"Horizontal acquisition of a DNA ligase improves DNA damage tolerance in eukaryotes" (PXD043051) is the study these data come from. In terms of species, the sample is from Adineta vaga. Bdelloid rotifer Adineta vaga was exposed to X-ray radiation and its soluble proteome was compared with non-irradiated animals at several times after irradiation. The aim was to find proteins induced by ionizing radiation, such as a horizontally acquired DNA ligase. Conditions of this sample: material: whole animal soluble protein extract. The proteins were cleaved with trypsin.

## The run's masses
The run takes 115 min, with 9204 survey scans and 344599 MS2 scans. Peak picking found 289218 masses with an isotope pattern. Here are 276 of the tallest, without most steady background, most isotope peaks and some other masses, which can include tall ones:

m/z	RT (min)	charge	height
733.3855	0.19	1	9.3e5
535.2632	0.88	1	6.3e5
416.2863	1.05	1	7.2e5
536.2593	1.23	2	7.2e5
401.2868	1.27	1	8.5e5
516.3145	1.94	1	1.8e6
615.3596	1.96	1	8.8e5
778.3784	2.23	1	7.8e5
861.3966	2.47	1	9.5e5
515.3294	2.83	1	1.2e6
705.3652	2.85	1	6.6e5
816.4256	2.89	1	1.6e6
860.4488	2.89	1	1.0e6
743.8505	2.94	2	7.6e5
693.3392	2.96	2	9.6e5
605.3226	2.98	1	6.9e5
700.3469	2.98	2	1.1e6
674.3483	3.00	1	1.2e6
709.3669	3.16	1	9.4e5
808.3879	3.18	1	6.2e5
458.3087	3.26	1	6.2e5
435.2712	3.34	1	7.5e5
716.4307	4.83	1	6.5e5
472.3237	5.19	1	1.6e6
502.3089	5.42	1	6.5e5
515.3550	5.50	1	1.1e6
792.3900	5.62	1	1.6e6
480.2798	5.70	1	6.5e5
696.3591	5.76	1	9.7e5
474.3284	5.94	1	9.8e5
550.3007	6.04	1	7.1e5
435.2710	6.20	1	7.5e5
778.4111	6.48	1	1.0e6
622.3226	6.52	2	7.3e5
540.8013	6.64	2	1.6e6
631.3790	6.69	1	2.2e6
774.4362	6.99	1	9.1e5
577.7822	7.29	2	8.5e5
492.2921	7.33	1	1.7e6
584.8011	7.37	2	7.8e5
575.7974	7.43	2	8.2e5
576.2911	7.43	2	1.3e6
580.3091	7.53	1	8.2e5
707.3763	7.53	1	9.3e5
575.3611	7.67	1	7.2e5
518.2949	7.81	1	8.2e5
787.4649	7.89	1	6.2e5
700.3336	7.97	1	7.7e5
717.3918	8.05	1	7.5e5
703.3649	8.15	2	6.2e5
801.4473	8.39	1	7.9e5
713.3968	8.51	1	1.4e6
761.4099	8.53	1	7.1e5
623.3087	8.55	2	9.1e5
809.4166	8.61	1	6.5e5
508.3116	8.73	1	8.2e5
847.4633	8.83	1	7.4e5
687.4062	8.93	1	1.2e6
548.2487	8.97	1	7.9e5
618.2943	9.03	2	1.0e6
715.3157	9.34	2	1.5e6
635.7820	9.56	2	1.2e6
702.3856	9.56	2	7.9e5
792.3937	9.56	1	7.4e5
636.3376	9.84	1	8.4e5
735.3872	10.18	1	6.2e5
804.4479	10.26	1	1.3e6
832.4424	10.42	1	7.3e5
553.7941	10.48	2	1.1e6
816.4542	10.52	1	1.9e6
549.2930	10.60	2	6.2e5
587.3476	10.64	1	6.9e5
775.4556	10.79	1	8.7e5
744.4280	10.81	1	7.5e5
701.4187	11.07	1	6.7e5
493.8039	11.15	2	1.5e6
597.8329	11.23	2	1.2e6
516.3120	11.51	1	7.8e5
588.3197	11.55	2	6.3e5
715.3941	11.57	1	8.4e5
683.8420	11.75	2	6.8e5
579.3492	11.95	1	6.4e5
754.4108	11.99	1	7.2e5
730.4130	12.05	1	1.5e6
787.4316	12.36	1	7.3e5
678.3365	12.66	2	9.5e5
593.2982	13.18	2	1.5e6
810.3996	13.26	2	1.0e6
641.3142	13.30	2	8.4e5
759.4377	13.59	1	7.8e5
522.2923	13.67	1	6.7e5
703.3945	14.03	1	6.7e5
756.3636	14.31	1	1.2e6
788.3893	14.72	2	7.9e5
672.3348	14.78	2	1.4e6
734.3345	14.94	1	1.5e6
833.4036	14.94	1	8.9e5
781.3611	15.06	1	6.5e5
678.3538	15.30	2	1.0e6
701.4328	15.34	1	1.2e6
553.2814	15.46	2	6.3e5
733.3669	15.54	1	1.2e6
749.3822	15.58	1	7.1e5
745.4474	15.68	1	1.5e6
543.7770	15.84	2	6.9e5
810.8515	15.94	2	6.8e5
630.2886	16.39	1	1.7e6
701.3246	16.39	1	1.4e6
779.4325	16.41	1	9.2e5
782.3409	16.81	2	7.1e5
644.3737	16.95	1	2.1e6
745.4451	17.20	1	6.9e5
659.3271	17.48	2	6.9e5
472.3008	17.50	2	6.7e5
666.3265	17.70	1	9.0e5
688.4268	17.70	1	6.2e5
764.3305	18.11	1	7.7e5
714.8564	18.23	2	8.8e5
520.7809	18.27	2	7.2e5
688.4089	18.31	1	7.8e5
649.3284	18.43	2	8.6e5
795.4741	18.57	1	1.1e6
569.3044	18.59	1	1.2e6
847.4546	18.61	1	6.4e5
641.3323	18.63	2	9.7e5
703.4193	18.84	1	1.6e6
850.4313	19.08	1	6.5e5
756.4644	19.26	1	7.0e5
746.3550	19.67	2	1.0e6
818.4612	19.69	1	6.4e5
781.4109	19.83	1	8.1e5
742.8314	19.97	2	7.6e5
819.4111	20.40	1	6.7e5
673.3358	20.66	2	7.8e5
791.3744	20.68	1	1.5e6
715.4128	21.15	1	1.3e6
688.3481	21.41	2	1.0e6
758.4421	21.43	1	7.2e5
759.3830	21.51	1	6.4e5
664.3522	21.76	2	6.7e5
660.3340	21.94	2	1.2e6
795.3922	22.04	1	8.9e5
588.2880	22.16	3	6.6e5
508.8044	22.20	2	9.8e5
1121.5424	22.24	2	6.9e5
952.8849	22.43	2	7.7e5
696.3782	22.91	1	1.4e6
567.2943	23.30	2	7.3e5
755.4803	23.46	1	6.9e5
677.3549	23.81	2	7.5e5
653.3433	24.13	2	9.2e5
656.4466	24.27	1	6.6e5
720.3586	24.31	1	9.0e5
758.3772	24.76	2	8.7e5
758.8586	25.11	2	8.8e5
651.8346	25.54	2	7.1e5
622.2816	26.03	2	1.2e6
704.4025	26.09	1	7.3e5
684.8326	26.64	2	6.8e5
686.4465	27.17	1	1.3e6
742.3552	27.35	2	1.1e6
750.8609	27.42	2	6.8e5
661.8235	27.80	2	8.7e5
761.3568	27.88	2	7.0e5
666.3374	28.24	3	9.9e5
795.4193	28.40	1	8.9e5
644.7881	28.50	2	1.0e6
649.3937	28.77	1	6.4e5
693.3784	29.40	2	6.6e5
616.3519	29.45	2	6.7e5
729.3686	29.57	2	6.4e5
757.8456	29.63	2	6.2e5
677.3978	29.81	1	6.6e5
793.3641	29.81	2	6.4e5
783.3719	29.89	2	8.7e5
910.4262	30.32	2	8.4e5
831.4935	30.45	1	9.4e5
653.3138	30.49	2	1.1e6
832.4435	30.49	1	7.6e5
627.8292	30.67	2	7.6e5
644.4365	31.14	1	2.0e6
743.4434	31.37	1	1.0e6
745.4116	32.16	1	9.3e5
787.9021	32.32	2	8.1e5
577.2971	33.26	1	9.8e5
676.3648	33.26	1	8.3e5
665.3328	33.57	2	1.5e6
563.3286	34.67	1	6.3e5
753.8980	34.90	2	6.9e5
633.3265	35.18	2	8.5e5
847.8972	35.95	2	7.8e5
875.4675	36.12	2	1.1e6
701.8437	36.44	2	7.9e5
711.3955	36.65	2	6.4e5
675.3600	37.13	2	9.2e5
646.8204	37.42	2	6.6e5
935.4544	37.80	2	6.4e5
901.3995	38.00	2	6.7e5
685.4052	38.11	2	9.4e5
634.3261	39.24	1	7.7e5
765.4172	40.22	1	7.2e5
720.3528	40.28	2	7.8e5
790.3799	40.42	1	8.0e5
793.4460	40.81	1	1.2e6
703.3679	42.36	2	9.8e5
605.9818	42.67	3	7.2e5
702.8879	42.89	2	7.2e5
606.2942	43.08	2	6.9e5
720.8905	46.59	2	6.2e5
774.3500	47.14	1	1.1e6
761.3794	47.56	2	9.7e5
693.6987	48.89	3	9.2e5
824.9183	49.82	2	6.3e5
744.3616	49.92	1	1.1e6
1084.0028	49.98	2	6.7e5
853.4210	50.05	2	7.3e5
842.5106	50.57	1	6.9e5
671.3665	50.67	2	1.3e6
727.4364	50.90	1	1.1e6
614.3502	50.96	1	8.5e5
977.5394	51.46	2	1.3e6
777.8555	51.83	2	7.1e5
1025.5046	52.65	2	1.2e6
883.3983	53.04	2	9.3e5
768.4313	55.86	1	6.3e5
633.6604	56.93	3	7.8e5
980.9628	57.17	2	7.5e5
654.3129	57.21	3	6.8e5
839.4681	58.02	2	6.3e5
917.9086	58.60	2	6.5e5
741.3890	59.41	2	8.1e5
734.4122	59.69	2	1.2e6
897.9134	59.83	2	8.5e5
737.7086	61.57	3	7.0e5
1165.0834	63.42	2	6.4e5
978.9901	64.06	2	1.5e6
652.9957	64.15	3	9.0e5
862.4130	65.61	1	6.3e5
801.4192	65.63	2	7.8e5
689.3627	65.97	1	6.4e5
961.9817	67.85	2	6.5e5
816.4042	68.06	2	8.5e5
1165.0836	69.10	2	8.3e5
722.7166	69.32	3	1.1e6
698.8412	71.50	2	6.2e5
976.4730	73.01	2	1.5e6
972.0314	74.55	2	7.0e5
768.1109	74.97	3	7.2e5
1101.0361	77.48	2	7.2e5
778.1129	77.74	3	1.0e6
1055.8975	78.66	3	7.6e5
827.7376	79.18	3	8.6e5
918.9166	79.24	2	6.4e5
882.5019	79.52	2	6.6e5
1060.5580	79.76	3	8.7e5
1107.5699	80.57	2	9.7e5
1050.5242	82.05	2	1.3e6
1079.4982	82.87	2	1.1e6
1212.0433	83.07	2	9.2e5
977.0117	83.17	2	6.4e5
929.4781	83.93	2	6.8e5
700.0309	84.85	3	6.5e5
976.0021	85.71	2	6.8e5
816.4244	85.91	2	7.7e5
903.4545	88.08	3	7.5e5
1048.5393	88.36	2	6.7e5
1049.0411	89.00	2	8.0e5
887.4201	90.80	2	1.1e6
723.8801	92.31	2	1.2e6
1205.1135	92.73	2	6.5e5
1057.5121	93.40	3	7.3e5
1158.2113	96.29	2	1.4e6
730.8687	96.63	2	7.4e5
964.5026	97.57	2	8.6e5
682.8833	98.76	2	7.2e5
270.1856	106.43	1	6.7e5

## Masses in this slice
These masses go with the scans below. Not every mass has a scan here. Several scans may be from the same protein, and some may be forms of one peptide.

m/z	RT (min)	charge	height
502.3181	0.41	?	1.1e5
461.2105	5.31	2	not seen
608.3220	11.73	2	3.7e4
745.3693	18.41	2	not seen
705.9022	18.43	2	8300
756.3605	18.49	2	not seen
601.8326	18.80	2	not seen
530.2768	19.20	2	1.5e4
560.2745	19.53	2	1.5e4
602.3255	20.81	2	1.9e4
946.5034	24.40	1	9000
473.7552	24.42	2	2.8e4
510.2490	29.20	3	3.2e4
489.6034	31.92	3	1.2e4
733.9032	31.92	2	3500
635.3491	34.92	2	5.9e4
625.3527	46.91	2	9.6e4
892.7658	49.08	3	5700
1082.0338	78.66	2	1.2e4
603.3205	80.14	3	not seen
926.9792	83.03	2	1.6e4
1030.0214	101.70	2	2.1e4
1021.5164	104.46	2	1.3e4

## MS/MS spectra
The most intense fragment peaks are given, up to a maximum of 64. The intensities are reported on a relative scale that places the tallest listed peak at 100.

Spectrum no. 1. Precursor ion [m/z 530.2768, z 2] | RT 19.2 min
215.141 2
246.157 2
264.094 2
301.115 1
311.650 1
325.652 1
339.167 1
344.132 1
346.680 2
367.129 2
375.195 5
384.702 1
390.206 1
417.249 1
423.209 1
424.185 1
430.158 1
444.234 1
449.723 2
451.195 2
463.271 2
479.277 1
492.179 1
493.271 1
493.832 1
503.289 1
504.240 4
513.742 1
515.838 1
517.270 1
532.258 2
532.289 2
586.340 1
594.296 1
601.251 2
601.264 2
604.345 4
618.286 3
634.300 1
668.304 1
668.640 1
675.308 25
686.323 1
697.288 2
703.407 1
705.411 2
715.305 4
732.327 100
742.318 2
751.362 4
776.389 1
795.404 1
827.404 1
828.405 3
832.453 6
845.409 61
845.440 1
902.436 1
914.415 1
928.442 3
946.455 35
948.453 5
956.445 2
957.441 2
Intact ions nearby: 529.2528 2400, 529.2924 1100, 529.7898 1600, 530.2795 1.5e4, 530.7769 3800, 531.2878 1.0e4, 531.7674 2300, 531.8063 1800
Matches:
#1 ITLGGNEEAR (prob. 99%)
Fragment annotation: 215.141 is b2, 246.157 is y2, 301.115 is int. GNE, 375.195 is y3, 423.209 is y8++, 430.158 is int. GNEE, 504.240 is y4, 601.264 is y5-NH3, 618.286 is y5, 675.308 is y6, 715.305 is y7-NH3, 732.327 is y7, 827.404 is y8-H2O, 845.409 is y8, 928.442 is y9-H2O, 946.455 is y9

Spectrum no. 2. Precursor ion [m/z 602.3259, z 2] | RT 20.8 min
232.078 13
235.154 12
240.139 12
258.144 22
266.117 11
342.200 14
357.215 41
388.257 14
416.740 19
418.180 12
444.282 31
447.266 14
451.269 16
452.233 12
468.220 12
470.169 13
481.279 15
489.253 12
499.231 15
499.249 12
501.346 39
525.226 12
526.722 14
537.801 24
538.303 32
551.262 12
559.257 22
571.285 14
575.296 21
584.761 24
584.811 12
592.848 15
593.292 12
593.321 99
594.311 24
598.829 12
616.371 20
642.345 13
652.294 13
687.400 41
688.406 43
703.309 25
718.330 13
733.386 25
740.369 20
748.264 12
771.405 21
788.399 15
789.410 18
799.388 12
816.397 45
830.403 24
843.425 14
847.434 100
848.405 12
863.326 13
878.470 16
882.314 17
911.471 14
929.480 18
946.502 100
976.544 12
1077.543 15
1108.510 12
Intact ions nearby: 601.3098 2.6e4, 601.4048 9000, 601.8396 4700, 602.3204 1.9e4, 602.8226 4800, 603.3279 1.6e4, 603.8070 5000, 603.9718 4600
Matches:
#1 EKVC[Carbamidomethyl]ADLIQK (prob. 99%)
Fragment annotation: 232.078 is int. C[Carbamidomethyl]A, 258.144 is b2, 342.200 is int. DLI, 357.215 is b3, 388.257 is y3, 499.231 is b4-H2O, 501.346 is y4, 537.801 is y9++, 538.303 is y9++ M+1, 593.321 is precursor-H2O++, 616.371 is y5, 687.400 is y6, 703.309 is b6, 788.399 is a7, 816.397 is b7, 830.403 is y7-NH3, 847.434 is y7, 911.471 is b8-H2O, 929.480 is b8, 946.502 is y8

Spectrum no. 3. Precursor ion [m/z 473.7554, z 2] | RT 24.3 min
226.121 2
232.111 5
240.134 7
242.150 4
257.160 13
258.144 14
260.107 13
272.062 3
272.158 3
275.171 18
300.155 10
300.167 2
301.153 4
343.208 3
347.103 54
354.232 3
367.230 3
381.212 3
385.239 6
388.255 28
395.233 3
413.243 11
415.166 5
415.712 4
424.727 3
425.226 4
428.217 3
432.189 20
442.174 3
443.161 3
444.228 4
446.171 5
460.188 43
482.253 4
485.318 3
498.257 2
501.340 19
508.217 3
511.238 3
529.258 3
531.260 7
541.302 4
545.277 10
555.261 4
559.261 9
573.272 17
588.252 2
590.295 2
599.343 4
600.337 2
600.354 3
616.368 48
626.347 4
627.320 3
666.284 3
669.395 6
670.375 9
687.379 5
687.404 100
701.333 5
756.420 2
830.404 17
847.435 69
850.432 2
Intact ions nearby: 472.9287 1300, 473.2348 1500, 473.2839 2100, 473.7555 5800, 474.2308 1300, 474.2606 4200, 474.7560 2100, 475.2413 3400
Relative to scan 2, the neutral mass is about 257.14 Da lighter. Recurring here: that scan's y3, y4, y5, y6 and y7. Shifted by that mass: scan 2's b6 to 446.171 (b4 here).
Matches:
#1 VC[Carbamidomethyl]ADLIQK (prob. 99%)
Fragment annotation: 232.111 is a2, 242.150 is int. IQ, 257.160 is y2-H2O, 258.144 is y2-NH3, 260.107 is b2, 275.171 is y2, 300.155 is int. ADL, 347.103 is int. C[Carbamidomethyl]AD, 388.255 is y3, 413.243 is int. ADLI, 415.712 is y7-NH3++, 446.171 is b4, 460.188 is int. C[Carbamidomethyl]ADL, 501.340 is y4, 599.343 is y5-NH3, 616.368 is y5, 669.395 is y6-H2O, 670.375 is y6-NH3, 687.404 is y6, 830.404 is y7-NH3, 847.435 is y7

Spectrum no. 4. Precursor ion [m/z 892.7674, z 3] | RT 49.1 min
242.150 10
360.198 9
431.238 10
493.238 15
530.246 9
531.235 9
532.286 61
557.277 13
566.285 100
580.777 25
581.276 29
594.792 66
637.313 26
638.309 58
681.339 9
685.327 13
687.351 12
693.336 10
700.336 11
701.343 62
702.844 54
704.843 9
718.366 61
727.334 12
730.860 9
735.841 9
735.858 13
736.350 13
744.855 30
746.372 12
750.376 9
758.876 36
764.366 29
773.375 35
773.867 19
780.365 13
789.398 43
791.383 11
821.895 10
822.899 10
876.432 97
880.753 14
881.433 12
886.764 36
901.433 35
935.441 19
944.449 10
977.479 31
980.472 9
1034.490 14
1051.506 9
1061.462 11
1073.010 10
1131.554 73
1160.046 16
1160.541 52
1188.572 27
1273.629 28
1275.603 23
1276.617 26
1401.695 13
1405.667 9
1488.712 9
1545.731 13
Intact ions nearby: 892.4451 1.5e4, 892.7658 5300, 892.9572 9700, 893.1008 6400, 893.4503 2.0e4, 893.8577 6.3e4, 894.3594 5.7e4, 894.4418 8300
Matches: no peptide assigned

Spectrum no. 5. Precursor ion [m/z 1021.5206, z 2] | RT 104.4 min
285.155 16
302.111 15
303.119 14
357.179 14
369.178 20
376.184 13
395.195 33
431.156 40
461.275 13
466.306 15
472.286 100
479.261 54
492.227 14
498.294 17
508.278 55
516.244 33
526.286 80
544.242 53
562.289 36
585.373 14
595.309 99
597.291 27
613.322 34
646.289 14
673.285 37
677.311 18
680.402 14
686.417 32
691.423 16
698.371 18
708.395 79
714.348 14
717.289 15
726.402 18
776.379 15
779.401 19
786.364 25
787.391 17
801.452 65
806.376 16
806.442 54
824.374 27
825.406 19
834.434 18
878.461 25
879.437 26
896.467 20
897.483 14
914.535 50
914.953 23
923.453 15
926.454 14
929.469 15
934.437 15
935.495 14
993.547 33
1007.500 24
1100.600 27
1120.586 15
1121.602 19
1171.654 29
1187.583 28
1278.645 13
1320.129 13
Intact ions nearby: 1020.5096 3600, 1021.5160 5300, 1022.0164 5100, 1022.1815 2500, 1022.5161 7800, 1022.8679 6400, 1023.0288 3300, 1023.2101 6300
Matches:
#1 [Gln->pyro-Glu]-QITSISIEPGVDVEVTVADS (prob. 90%)
Fragment annotation: 369.178 is int. PGVD, 395.195 is b4-H2O, 492.227 is y5, 498.294 is a5, 508.278 is b5-H2O, 526.286 is b5, 595.309 is b6-H2O, 597.291 is int. PGVDVE, 613.322 is b6, 708.395 is b7-H2O, 726.402 is b7, 934.437 is y9, 1187.583 is y12

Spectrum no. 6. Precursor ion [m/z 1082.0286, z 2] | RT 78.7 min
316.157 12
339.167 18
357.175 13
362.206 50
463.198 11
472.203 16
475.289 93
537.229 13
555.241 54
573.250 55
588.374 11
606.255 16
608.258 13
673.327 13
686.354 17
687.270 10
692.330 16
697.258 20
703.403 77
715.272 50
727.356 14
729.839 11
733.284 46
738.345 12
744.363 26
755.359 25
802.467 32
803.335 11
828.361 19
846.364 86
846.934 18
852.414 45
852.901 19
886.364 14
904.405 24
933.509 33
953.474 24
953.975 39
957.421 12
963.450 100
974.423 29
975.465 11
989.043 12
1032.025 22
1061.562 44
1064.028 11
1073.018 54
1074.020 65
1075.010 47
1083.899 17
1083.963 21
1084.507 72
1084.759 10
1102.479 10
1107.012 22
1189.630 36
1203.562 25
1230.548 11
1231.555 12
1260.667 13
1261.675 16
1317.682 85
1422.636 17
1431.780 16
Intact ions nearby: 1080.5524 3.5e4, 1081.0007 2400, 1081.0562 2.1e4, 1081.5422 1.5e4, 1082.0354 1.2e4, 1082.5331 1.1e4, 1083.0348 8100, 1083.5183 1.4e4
Matches:
#1 EQVDTC[Carbamidomethyl]LGAQQMVDILTNK (prob. 99%)
Fragment annotation: 339.167 is b3-H2O, 357.175 is b3, 362.206 is y3, 472.203 is b4, 475.289 is y4, 555.241 is b5-H2O, 573.250 is b5, 588.374 is y5, 703.403 is y6, 715.272 is b6-H2O, 733.284 is b6, 802.467 is y7, 828.361 is b7-H2O, 846.364 is b7, 886.364 is b8-NH3, 933.509 is y8, 953.474 is y17++, 953.975 is y17++ M+1, 974.423 is b9, 1061.562 is y9, 1073.018 is precursor-H2O++, 1102.479 is b10, 1189.630 is y10, 1230.548 is b11, 1231.555 is b11 M+1, 1260.667 is y11, 1261.675 is y11 M+1, 1317.682 is y12

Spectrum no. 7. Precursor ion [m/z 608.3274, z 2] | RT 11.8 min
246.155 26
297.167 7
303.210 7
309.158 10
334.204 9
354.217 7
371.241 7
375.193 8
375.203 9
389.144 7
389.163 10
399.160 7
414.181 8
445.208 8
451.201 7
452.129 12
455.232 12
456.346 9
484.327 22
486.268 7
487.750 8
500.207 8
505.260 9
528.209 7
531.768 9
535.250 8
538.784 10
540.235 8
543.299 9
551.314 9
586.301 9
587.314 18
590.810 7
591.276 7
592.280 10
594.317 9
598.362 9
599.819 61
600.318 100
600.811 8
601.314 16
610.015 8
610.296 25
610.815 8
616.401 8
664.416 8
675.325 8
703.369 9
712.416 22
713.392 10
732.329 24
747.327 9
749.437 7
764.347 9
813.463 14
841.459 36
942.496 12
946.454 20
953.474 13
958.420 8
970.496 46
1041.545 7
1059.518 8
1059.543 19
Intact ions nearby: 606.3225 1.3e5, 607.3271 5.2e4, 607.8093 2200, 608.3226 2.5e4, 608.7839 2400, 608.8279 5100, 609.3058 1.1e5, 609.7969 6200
Against scan 1, the neutral mass is about 156.10 Da heavier. The peaks in common include that scan's y2, y3, y7 and y9. Shifted by that mass: scan 1's b2 to 371.241 (b3 here).
Matches:
#1 RITLGGNEEAR (prob. 99%)
Fragment annotation: 246.155 is y2, 354.217 is b3-NH3, 371.241 is b3, 375.203 is y3, 484.327 is b4, 598.362 is b6, 599.819 is precursor-NH3++, 712.416 is b7, 732.329 is y7, 813.463 is a8, 841.459 is b8, 946.454 is y9, 953.474 is b9-NH3, 970.496 is b9, 1041.545 is b10, 1059.543 is y10

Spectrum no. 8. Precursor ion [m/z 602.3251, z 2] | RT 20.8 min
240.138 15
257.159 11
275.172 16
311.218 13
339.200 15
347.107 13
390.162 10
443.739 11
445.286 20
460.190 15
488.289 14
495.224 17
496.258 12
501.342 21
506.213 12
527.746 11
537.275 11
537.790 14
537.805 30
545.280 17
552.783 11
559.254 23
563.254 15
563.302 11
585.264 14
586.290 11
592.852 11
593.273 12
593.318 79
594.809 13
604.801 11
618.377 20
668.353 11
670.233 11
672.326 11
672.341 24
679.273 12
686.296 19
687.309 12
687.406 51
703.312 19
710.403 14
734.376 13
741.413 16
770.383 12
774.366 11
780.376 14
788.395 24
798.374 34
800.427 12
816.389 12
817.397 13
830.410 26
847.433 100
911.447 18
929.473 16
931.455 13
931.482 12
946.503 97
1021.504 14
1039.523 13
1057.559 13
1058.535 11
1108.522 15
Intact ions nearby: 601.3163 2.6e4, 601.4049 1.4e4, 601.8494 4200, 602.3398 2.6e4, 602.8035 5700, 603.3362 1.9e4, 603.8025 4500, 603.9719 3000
The same precursor as scan 2 and at about the same time. Recurring here: that scan's b6, b7, b8, y4, y6, y7, y8 and y9++.
Matches:
#1 EKVC[Carbamidomethyl]ADLIQK (prob. 99%)
Fragment annotation: 240.138 is b2-H2O, 257.159 is y2-H2O, 275.172 is y2, 339.200 is b3-H2O, 460.190 is int. C[Carbamidomethyl]ADL, 501.342 is y4, 537.805 is y9++, 593.318 is precursor-H2O++, 687.406 is y6, 703.312 is b6, 788.395 is a7, 798.374 is b7-H2O, 816.389 is b7, 830.410 is y7-NH3, 847.433 is y7, 929.473 is b8, 946.503 is y8, 1039.523 is b9-H2O, 1057.559 is y9-NH3

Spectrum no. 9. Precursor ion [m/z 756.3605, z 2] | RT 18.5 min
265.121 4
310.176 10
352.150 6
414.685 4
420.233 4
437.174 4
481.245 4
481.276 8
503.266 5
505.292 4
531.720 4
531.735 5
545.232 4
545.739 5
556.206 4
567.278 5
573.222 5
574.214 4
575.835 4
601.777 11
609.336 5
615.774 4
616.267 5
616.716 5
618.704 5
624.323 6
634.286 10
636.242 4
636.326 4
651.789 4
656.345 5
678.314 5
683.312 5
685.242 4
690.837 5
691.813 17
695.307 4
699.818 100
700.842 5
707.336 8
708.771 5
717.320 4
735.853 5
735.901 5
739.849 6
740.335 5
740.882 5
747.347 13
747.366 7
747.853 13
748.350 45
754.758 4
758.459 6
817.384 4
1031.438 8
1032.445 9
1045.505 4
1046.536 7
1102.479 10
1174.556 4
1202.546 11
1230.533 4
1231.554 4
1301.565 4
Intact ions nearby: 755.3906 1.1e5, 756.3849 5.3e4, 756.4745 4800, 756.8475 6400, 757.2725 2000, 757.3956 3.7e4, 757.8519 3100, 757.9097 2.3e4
Matches:
#1 IPAQAGAGEQQEYK with a sodium ion in place of a proton (+21.982 Da) (unlocalised) (prob. 90%)
Fragment annotation: 310.176 is y2, 481.276 is b5, 567.278 is y4, 609.336 is b7, 615.774 is y11++, 678.314 is y5-NH3, 699.818 is y13++, 747.347 is precursor-H2O++, 747.853 is precursor-NH3++, 817.384 is b9, 1031.438 is y9, 1032.445 is y9 M+1, 1102.479 is y10, 1202.546 is b12, 1230.533 is y11, 1301.565 is y12

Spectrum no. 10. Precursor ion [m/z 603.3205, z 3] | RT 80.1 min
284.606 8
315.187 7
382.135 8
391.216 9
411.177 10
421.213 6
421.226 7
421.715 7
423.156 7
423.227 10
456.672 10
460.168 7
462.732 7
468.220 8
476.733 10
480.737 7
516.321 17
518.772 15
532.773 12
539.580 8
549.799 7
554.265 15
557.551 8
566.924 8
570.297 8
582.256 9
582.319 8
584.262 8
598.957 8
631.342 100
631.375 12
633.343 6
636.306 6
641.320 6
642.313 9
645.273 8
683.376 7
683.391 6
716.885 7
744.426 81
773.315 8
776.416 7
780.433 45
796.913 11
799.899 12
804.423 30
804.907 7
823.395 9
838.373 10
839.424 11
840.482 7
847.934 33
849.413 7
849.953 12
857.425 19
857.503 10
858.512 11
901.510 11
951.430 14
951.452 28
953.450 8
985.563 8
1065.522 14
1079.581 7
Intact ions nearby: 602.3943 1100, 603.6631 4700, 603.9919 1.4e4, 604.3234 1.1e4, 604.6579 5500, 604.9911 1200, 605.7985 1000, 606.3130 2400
Matches:
#1 EHDAEIKQLNQELLK (prob. 90%)
Fragment annotation: 382.135 is b3, 532.773 is b9++, 744.426 is y6, 823.395 is b7, 840.482 is y7-NH3, 857.503 is y7, 951.452 is b8, 985.563 is y8

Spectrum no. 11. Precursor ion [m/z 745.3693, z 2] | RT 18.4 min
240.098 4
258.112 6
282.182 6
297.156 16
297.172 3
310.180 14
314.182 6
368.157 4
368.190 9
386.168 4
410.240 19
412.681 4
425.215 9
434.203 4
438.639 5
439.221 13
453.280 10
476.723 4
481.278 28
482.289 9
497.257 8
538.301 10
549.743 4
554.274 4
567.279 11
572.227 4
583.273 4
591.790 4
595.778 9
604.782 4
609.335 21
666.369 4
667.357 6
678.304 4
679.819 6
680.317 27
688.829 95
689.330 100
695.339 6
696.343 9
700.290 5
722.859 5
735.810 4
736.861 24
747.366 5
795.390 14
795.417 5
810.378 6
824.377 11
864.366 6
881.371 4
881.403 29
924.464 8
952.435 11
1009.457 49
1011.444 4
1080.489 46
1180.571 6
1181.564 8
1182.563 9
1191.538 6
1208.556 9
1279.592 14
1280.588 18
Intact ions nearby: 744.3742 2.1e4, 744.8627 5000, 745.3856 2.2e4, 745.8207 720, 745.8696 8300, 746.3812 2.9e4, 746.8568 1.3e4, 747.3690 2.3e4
Relative to scan 9, this peptide measures about 21.98 Da lighter. The peaks in common include that scan's b5, b7, y2 and y4. Shifted by that mass: scan 9's b9 to 795.390, b12 to 1180.571, y9 to 1009.457, y10 to 1080.489, y11 to 1208.556.
Matches:
#1 IPAQAGAGEQQEYK (prob. 99%)
Fragment annotation: 282.182 is b3, 297.156 is int. PAQ, 310.180 is y2, 368.157 is int. EQQ-H2O, 386.168 is int. EQQ, 410.240 is b4, 425.215 is int. PAQAG, 439.221 is y3, 453.280 is a5, 476.723 is y8++, 481.278 is b5, 538.301 is b6, 567.279 is y4, 595.778 is y11-H2O++, 604.782 is y11++, 609.335 is b7, 666.369 is b8, 678.304 is y5-NH3, 679.819 is y13-H2O++, 680.317 is y13-NH3++, 688.829 is y13++, 689.330 is y13++ M+1, 695.339 is y5, 736.861 is precursor-NH3++, 795.390 is b9, 824.377 is y6, 864.366 is y7-NH3, 881.403 is y7, 952.435 is y8, 1009.457 is y9, 1080.489 is y10, 1180.571 is b12, 1181.564 is b12 M+1, 1182.563 is b12 M+2, 1191.538 is y11-NH3, 1208.556 is y11, 1279.592 is y12, 1280.588 is y12 M+1

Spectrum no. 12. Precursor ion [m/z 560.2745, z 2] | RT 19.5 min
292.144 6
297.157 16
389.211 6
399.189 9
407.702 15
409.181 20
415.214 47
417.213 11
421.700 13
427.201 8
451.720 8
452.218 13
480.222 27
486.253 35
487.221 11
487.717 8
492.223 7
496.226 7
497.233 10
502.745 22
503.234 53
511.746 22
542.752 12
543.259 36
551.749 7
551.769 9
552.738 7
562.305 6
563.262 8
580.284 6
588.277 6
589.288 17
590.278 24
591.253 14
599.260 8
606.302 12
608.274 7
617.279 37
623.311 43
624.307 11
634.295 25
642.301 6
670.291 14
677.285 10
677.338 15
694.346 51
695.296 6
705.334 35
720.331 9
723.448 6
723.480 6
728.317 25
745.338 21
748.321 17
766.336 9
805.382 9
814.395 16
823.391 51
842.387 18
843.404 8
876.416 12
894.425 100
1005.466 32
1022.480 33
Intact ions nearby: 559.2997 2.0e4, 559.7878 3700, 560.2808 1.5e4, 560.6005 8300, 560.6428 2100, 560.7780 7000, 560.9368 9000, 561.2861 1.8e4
Matches:
#1 PQAEAHAHMK (prob. 99%)
Fragment annotation: 297.157 is b3, 409.181 is int. AEAH, 415.214 is y3, 421.700 is b8++, 486.253 is y4, 487.221 is b9++, 497.233 is b5, 502.745 is y9-H2O++, 503.234 is y9-NH3++, 511.746 is y9++, 606.302 is a6, 623.311 is y5, 634.295 is b6, 677.338 is a7, 694.346 is y6, 705.334 is b7, 805.382 is y7-H2O, 814.395 is a8, 823.391 is y7, 842.387 is b8, 876.416 is y8-H2O, 894.425 is y8, 1005.466 is y9-NH3, 1022.480 is y9

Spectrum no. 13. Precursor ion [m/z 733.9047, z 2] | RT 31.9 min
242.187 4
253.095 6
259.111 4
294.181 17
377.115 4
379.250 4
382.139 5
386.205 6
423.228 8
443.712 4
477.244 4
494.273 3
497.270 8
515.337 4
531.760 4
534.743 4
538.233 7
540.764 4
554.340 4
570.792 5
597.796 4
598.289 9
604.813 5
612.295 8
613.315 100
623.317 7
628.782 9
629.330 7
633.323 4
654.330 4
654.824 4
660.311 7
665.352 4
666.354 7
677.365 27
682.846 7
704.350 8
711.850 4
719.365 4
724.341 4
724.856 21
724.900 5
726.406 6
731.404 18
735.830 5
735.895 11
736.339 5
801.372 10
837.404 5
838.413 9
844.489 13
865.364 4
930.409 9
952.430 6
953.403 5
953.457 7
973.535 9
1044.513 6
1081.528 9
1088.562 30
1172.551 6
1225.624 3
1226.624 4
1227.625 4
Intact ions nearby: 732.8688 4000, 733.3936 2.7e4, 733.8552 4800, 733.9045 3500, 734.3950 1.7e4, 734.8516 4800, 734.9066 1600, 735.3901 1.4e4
Matches:
#1 LKHDELSELNIR (prob. 99%)
Fragment annotation: 242.187 is b2, 253.095 is int. HD, 379.250 is b3, 382.139 is int. HDE, 477.244 is b4-NH3, 494.273 is b4, 515.337 is y4, 613.315 is y10++, 623.317 is b5, 677.365 is y11++, 719.365 is b6-NH3, 724.900 is precursor-H2O++, 731.404 is y6, 844.489 is y7, 973.535 is y8, 1088.562 is y9, 1225.624 is y10, 1226.624 is y10 M+1, 1227.625 is y10 M+2

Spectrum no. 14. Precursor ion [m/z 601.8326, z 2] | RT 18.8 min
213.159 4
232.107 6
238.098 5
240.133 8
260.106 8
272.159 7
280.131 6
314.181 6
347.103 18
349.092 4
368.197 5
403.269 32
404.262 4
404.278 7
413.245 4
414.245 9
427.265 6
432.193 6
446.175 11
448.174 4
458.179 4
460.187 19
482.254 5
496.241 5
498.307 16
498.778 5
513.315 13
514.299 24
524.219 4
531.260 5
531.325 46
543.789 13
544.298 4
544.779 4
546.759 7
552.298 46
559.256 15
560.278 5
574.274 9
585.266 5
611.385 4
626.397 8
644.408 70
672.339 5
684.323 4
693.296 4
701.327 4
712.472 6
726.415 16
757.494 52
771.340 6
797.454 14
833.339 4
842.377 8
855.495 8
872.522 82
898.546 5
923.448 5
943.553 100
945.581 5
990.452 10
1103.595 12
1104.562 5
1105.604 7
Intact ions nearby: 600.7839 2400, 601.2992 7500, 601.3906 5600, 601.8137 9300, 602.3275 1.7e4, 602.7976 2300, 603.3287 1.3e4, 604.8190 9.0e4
Relative to scan 3, the neutral mass is about 256.15 Da heavier. The peaks in common include that scan's b2 and b4. Moved by the same mass: that scan's y2 to 531.325 (y4 here), y3 to 644.408 (y5 here), y4 to 757.494 (y6 here), y5 to 872.522 (y7 here), y6 to 943.553 (y8 here).
Matches:
#1 VC[Carbamidomethyl]ADLIQK[Carbamidomethyl]AK (prob. 65%)
#2 VC[Carbamidomethyl]ADLIQKAK[Carbamidomethyl] (prob. 5%)
Same sequence; the site is what is uncertain.
Fragment annotation (first sequence): 260.106 is b2, 314.181 is int. QK[Carbamidomethyl], 347.103 is int. C[Carbamidomethyl]AD, 403.269 is y3, 427.265 is int. IQK[Carbamidomethyl], 446.175 is b4, 460.187 is int. C[Carbamidomethyl]ADL, 498.307 is int. IQK[Carbamidomethyl]A, 513.315 is y4-H2O, 514.299 is y4-NH3, 531.260 is a5, 531.325 is y4, 543.789 is y9-NH3++, 552.298 is y9++, 559.256 is b5, 644.408 is y5, 672.339 is b6, 757.494 is y6, 855.495 is y7-NH3, 872.522 is y7, 943.553 is y8, 1103.595 is y9

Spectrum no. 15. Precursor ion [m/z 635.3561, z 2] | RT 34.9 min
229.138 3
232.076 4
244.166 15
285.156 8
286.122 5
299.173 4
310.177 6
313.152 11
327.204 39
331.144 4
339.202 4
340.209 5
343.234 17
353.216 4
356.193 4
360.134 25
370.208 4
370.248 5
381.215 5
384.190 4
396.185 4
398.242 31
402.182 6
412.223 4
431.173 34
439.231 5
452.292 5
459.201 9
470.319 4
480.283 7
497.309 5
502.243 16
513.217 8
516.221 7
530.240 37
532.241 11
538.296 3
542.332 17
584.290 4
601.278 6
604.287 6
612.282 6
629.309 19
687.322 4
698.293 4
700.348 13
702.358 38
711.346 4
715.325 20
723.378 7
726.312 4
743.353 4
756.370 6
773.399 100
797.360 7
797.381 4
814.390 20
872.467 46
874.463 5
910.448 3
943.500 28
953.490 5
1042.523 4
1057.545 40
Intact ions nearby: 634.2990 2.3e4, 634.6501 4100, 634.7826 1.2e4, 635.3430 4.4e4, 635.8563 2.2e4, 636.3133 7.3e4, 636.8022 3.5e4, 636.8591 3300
Matches:
#1 LVNAVAC[Carbamidomethyl]AQVPK (prob. 99%)
Fragment annotation: 232.076 is int. AC[Carbamidomethyl], 244.166 is y2, 285.156 is int. VNA, 299.173 is int. AQV, 310.177 is b3-NH3, 327.204 is b3, 331.144 is int. VAC[Carbamidomethyl], 343.234 is y3, 356.193 is int. NAVA, 360.134 is int. C[Carbamidomethyl]AQ, 370.248 is a4, 381.215 is b4-NH3, 398.242 is b4, 402.182 is int. AVAC[Carbamidomethyl], 431.173 is int. AC[Carbamidomethyl]AQ, 459.201 is int. C[Carbamidomethyl]AQV, 480.283 is b5-NH3, 497.309 is b5, 542.332 is y5, 702.358 is y6, 711.346 is b7-NH3, 756.370 is y7-NH3, 773.399 is y7, 872.467 is y8, 910.448 is b9-NH3, 943.500 is y9, 1057.545 is y10

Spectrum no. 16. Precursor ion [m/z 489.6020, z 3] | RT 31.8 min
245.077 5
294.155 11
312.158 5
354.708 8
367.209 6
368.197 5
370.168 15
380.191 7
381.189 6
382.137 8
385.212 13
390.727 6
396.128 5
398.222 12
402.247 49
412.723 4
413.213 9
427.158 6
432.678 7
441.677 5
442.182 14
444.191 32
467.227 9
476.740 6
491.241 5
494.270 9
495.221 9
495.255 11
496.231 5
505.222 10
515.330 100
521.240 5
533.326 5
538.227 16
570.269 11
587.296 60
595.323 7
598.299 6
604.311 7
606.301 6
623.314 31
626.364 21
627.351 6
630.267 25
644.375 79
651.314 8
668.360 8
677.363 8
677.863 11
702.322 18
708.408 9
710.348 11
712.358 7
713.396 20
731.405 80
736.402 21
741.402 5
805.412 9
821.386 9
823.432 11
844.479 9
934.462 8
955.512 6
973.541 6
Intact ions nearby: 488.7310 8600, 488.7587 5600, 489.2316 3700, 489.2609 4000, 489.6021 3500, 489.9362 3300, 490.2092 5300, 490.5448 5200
Same neutral mass as scan 13, at another charge and at about the same time. Shared peaks include scan 13's b4, b5, y4, y6, y7, y8 and y11++.
Matches:
#1 LKHDELSELNIR (prob. 99%)
Fragment annotation: 245.077 is int. DE, 312.158 is b5++, 381.189 is int. KHD, 382.137 is int. HDE, 385.212 is y3-NH3, 402.247 is y3, 476.740 is b8++, 494.270 is b4, 495.221 is int. HDEL, 515.330 is y4, 595.323 is a5, 604.311 is y10-H2O++, 623.314 is b5, 626.364 is y5-H2O, 627.351 is y5-NH3, 644.375 is y5, 668.360 is y11-H2O++, 677.363 is y11++, 677.863 is y11++ M+1, 708.408 is a6, 713.396 is y6-H2O, 731.405 is y6, 736.402 is b6, 805.412 is b7-H2O, 823.432 is b7, 844.479 is y7, 934.462 is b8-H2O, 955.512 is y8-H2O, 973.541 is y8

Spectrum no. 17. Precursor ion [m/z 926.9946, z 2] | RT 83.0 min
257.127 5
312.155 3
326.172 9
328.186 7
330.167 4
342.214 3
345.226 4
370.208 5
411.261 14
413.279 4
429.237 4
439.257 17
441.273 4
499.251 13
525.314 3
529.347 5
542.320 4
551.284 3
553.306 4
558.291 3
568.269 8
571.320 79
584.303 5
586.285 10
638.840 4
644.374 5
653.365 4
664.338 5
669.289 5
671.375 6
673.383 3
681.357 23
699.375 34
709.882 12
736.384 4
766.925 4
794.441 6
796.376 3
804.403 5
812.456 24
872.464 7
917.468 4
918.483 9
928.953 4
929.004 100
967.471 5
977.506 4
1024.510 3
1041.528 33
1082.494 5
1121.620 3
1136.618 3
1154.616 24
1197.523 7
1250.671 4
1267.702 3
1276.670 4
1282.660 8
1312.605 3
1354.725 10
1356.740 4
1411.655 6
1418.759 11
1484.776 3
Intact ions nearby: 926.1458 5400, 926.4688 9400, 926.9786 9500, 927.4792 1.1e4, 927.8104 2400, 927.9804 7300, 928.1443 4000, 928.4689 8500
Matches: no peptide assigned

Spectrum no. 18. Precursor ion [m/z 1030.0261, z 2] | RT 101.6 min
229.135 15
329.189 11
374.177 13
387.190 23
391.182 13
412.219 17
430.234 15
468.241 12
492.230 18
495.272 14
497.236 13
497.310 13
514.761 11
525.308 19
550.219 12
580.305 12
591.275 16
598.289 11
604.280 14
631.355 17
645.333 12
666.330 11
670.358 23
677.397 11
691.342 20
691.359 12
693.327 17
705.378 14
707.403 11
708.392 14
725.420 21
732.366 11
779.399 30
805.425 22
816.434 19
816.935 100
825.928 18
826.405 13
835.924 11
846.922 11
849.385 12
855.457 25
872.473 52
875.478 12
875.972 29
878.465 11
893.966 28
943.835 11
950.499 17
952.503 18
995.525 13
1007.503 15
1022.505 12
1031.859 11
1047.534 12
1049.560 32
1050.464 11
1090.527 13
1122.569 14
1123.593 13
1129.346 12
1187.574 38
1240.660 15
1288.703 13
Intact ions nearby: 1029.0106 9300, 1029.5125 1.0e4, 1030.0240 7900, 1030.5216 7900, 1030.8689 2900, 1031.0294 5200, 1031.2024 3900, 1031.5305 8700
Matches:
#1 QITSISIEPGVDVEVTVADS (prob. 90%)
Fragment annotation: 387.190 is int. TVAD, 391.182 is y4, 412.219 is b4-H2O, 430.234 is b4, 492.230 is y5, 525.308 is b5-H2O, 725.420 is b7-H2O, 855.457 is b8-NH3, 872.473 is b8, 952.503 is b9-NH3, 1090.527 is y11, 1187.574 is y12
Probable co-eluting peptide: DYFPAVDSIVFLVDSVDR, 2+, precursor 1029.02. Ions: 591.275 is y5, 693.327 is b6, 950.499 is y8, 1049.560 is y9

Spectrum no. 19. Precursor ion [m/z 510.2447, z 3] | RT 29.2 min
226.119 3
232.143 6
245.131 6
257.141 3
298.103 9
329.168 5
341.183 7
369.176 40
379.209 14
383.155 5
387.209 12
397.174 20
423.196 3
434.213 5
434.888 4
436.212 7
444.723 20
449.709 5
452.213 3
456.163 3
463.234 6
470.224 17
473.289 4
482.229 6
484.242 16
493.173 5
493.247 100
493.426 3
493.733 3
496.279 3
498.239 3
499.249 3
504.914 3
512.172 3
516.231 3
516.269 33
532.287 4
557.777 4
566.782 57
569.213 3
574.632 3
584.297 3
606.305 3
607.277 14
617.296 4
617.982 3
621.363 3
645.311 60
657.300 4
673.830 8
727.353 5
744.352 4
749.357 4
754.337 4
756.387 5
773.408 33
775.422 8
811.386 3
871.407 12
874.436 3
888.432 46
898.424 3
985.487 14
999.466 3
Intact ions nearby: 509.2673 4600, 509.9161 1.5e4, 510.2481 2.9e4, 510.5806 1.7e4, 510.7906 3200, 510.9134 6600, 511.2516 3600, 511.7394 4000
Matches:
#1 [Gln->pyro-Glu]-QADVFPDKEHFGR (prob. 99%)
Fragment annotation: 232.143 is y2, 245.131 is int. FP, 298.103 is b3, 341.183 is int. PDK, 369.176 is a4, 379.209 is y3, 387.209 is y6++, 397.174 is b4, 436.212 is y7-NH3++, 444.723 is y7++, 470.224 is int. PDKE, 484.242 is y8-H2O++, 493.247 is y8++, 516.269 is y4, 557.777 is y9-H2O++, 566.782 is y9++, 645.311 is y5, 673.830 is y11++, 756.387 is y6-NH3, 773.408 is y6, 871.407 is y7-NH3, 888.432 is y7, 985.487 is y8

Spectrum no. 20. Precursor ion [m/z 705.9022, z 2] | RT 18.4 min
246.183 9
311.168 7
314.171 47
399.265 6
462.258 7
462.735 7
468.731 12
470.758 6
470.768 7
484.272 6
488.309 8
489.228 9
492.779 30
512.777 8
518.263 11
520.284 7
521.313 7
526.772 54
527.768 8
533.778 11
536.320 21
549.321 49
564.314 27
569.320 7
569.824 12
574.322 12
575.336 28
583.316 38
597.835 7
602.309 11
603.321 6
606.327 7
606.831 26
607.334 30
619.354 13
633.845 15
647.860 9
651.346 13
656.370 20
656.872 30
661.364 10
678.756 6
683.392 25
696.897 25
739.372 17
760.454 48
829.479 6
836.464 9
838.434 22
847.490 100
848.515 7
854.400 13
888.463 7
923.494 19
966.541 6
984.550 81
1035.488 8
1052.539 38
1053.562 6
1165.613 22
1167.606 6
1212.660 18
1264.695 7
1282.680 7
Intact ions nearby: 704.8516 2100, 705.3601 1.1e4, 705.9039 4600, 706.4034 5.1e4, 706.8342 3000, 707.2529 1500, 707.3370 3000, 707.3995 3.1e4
Matches:
#1 VVDLHSK[Carbamidomethyl]SEIVK (prob. 90%)
Fragment annotation: 246.183 is y2, 314.171 is b3, 462.258 is b8++, 484.272 is y8-NH3++, 488.309 is y4, 489.228 is int. SK[Carbamidomethyl]SE, 492.779 is y8++, 518.263 is b9-NH3++, 526.772 is b9++, 536.320 is a5, 549.321 is y9++, 564.314 is b5, 575.336 is y5, 583.316 is b10++, 597.835 is y10-H2O++, 606.831 is y10++, 607.334 is y10++ M+1, 647.860 is y11-NH3++, 651.346 is b6, 656.370 is y11++, 656.872 is y11++ M+1, 696.897 is precursor-H2O++, 760.454 is y6, 829.479 is y7-H2O, 836.464 is b7, 847.490 is y7, 923.494 is b8, 966.541 is y8-H2O, 984.550 is y8, 1052.539 is b9, 1165.613 is b10, 1212.660 is y10, 1264.695 is b11

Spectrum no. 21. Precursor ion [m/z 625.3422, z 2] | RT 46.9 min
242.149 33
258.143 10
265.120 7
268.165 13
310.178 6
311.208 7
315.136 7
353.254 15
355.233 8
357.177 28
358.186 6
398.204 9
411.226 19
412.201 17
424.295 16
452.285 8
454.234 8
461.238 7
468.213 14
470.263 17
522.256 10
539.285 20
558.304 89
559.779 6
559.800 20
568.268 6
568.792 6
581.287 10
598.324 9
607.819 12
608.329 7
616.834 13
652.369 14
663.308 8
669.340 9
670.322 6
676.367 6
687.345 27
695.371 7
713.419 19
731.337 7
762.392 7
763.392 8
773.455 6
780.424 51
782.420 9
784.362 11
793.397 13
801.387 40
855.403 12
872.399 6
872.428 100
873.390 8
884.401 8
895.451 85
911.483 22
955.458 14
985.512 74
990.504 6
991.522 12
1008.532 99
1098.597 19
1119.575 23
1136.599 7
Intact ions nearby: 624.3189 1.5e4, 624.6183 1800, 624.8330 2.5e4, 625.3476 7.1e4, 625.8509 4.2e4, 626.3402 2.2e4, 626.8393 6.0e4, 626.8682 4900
Matches:
#1 LQLDQLQTYK (prob. 99%)
Fragment annotation: 242.149 is b2, 310.178 is y2, 355.233 is b3, 357.177 is int. QLD, 411.226 is y3, 470.263 is b4, 522.256 is y4-NH3, 539.285 is y4, 559.800 is y9-H2O++, 568.792 is y9++, 581.287 is b5-NH3, 598.324 is b5, 616.834 is precursor-NH3++, 652.369 is y5, 763.392 is y6-NH3, 780.424 is y6, 895.451 is y7, 991.522 is y8-NH3, 1008.532 is y8, 1119.575 is y9-NH3, 1136.599 is y9

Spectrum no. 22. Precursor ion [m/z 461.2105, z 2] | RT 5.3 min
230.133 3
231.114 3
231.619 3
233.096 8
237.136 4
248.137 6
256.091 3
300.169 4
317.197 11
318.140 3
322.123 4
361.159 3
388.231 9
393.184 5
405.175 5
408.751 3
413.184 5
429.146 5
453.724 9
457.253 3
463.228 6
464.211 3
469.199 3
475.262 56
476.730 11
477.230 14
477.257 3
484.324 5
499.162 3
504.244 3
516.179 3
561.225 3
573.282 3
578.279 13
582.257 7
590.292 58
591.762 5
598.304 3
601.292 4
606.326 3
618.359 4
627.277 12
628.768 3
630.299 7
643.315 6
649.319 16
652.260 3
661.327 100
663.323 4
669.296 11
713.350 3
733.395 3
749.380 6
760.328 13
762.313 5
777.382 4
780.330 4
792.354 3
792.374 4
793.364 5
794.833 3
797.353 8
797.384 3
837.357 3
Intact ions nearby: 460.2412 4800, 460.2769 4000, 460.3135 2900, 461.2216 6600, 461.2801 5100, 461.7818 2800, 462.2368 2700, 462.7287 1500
Matches:
#1 EMADSAAAR (prob. 99%)
Fragment annotation: 233.096 is a2, 300.169 is y3-NH3, 317.197 is y3, 388.231 is y4, 429.146 is b4-H2O, 457.253 is y5-H2O, 475.262 is y5, 516.179 is b5-H2O, 590.292 is y6, 643.315 is y7-H2O, 661.327 is y7, 792.374 is y8

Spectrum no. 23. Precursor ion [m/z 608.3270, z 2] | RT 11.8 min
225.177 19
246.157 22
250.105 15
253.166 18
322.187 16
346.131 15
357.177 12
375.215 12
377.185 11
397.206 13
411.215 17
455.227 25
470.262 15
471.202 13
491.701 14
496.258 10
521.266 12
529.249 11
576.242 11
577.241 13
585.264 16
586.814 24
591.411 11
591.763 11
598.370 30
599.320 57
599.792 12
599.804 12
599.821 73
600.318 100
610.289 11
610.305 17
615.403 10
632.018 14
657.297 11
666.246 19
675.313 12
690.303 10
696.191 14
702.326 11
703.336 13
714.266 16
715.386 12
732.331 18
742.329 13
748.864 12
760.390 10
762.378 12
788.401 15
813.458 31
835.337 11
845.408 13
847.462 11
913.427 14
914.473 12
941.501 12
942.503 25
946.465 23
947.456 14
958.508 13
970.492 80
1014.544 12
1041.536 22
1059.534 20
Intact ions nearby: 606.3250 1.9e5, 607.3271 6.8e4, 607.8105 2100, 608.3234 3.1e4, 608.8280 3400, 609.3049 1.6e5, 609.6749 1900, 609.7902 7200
Same precursor as scan 7 and at about the same time. The peaks in common include scan 7's b6, b9, b10, y2, y7, y9 and y10.
Matches:
#1 RITLGGNEEAR (prob. 99%)
Fragment annotation: 246.157 is y2, 253.166 is b2-NH3, 521.266 is b10++, 598.370 is b6, 599.320 is precursor-H2O++, 599.821 is precursor-NH3++, 600.318 is precursor-NH3++ M+1, 657.297 is y6-H2O, 675.313 is y6, 732.331 is y7, 845.408 is y8, 942.503 is a9, 946.465 is y9, 970.492 is b9, 1041.536 is b10, 1059.534 is y10

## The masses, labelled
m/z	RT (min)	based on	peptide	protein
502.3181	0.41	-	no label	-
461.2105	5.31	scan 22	EMADSAAAR	BAP29/BAP31 transmembrane domain-containing protein (A0A815EXC4)
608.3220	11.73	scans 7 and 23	RITLGGNEEAR	a variant or close relative of Small ribosomal subunit protein uS10 (A0A813MK69)
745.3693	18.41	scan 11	IPAQAGAGEQQEYK	Small ribosomal subunit protein uS10 (A0A813MK69)
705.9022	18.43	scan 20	VVDLHSK[Carbamidomethyl]SEIVK	Small ribosomal subunit protein uS10 (A0A813MK69)
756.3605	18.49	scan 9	IPAQAGAGEQQEYK and a sodium ion in place of a proton (+21.982 Da), position not fixed by the fragments	Small ribosomal subunit protein uS10 (A0A813MK69)
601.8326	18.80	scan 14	VC[Carbamidomethyl]ADLIQK[Carbamidomethyl]AK (uncertain)	Small ribosomal subunit protein uS10 (A0A813MK69), if the peptide is right
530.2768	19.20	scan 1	ITLGGNEEAR	a variant or close relative of Small ribosomal subunit protein uS10 (A0A813MK69)
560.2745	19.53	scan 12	PQAEAHAHMK	BAP29/BAP31 transmembrane domain-containing protein (A0A815EXC4)
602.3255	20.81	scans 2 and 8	EKVC[Carbamidomethyl]ADLIQK	Small ribosomal subunit protein uS10 (A0A813MK69)
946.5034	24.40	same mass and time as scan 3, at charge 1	VC[Carbamidomethyl]ADLIQK	Small ribosomal subunit protein uS10 (A0A813MK69)
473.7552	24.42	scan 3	VC[Carbamidomethyl]ADLIQK	Small ribosomal subunit protein uS10 (A0A813MK69)
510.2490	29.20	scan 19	[Gln->pyro-Glu]-QADVFPDKEHFGR	Small ribosomal subunit protein uS10 (A0A813MK69)
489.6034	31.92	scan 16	LKHDELSELNIR	Dynactin subunit 1 (A0A815IHY5)
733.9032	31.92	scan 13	LKHDELSELNIR	Dynactin subunit 1 (A0A815IHY5)
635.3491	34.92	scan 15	LVNAVAC[Carbamidomethyl]AQVPK	a variant or close relative of Small ribosomal subunit protein uS10 (A0A813MK69)
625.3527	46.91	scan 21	LQLDQLQTYK	Dynactin subunit 1 (A0A815IHY5)
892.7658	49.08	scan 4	no label	-
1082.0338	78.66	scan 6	EQVDTC[Carbamidomethyl]LGAQQMVDILTNK	Dynactin subunit 1 (A0A815IHY5)
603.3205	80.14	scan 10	EHDAEIKQLNQELLK	BAP29/BAP31 transmembrane domain-containing protein (A0A815EXC4)
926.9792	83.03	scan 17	no label	-
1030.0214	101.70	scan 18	QITSISIEPGVDVEVTVADS	a variant or close relative of Small ribosomal subunit protein uS10 (A0A813MK69)
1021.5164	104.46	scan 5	[Gln->pyro-Glu]-QITSISIEPGVDVEVTVADS	a variant or close relative of Small ribosomal subunit protein uS10 (A0A813MK69)

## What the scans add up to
- Scans 1, 2, 3, 5, 7, 8, 9, 11, 15, 18, 19, 20 and 23: 9 peptides of Small ribosomal subunit protein uS10 (EDS130_LOCUS323, A0A813MK69, Adineta ricciae) or of its close relatives. Scan 14 may belong here too.
- Scans 6, 13, 16 and 21: 3 peptides of Dynactin subunit 1 (BJG266_LOCUS35723, A0A815IHY5, Adineta steineri). These scans cover residues 256-265, 431-449 and 969-980 of its 1268 residues.
- Scans 10, 12 and 22: 3 peptides of BAP29/BAP31 transmembrane domain-containing protein (XAT740_LOCUS29758, A0A815EXC4, Adineta ricciae). These scans cover residues 84-93, 127-135 and 176-190 of its 538 residues.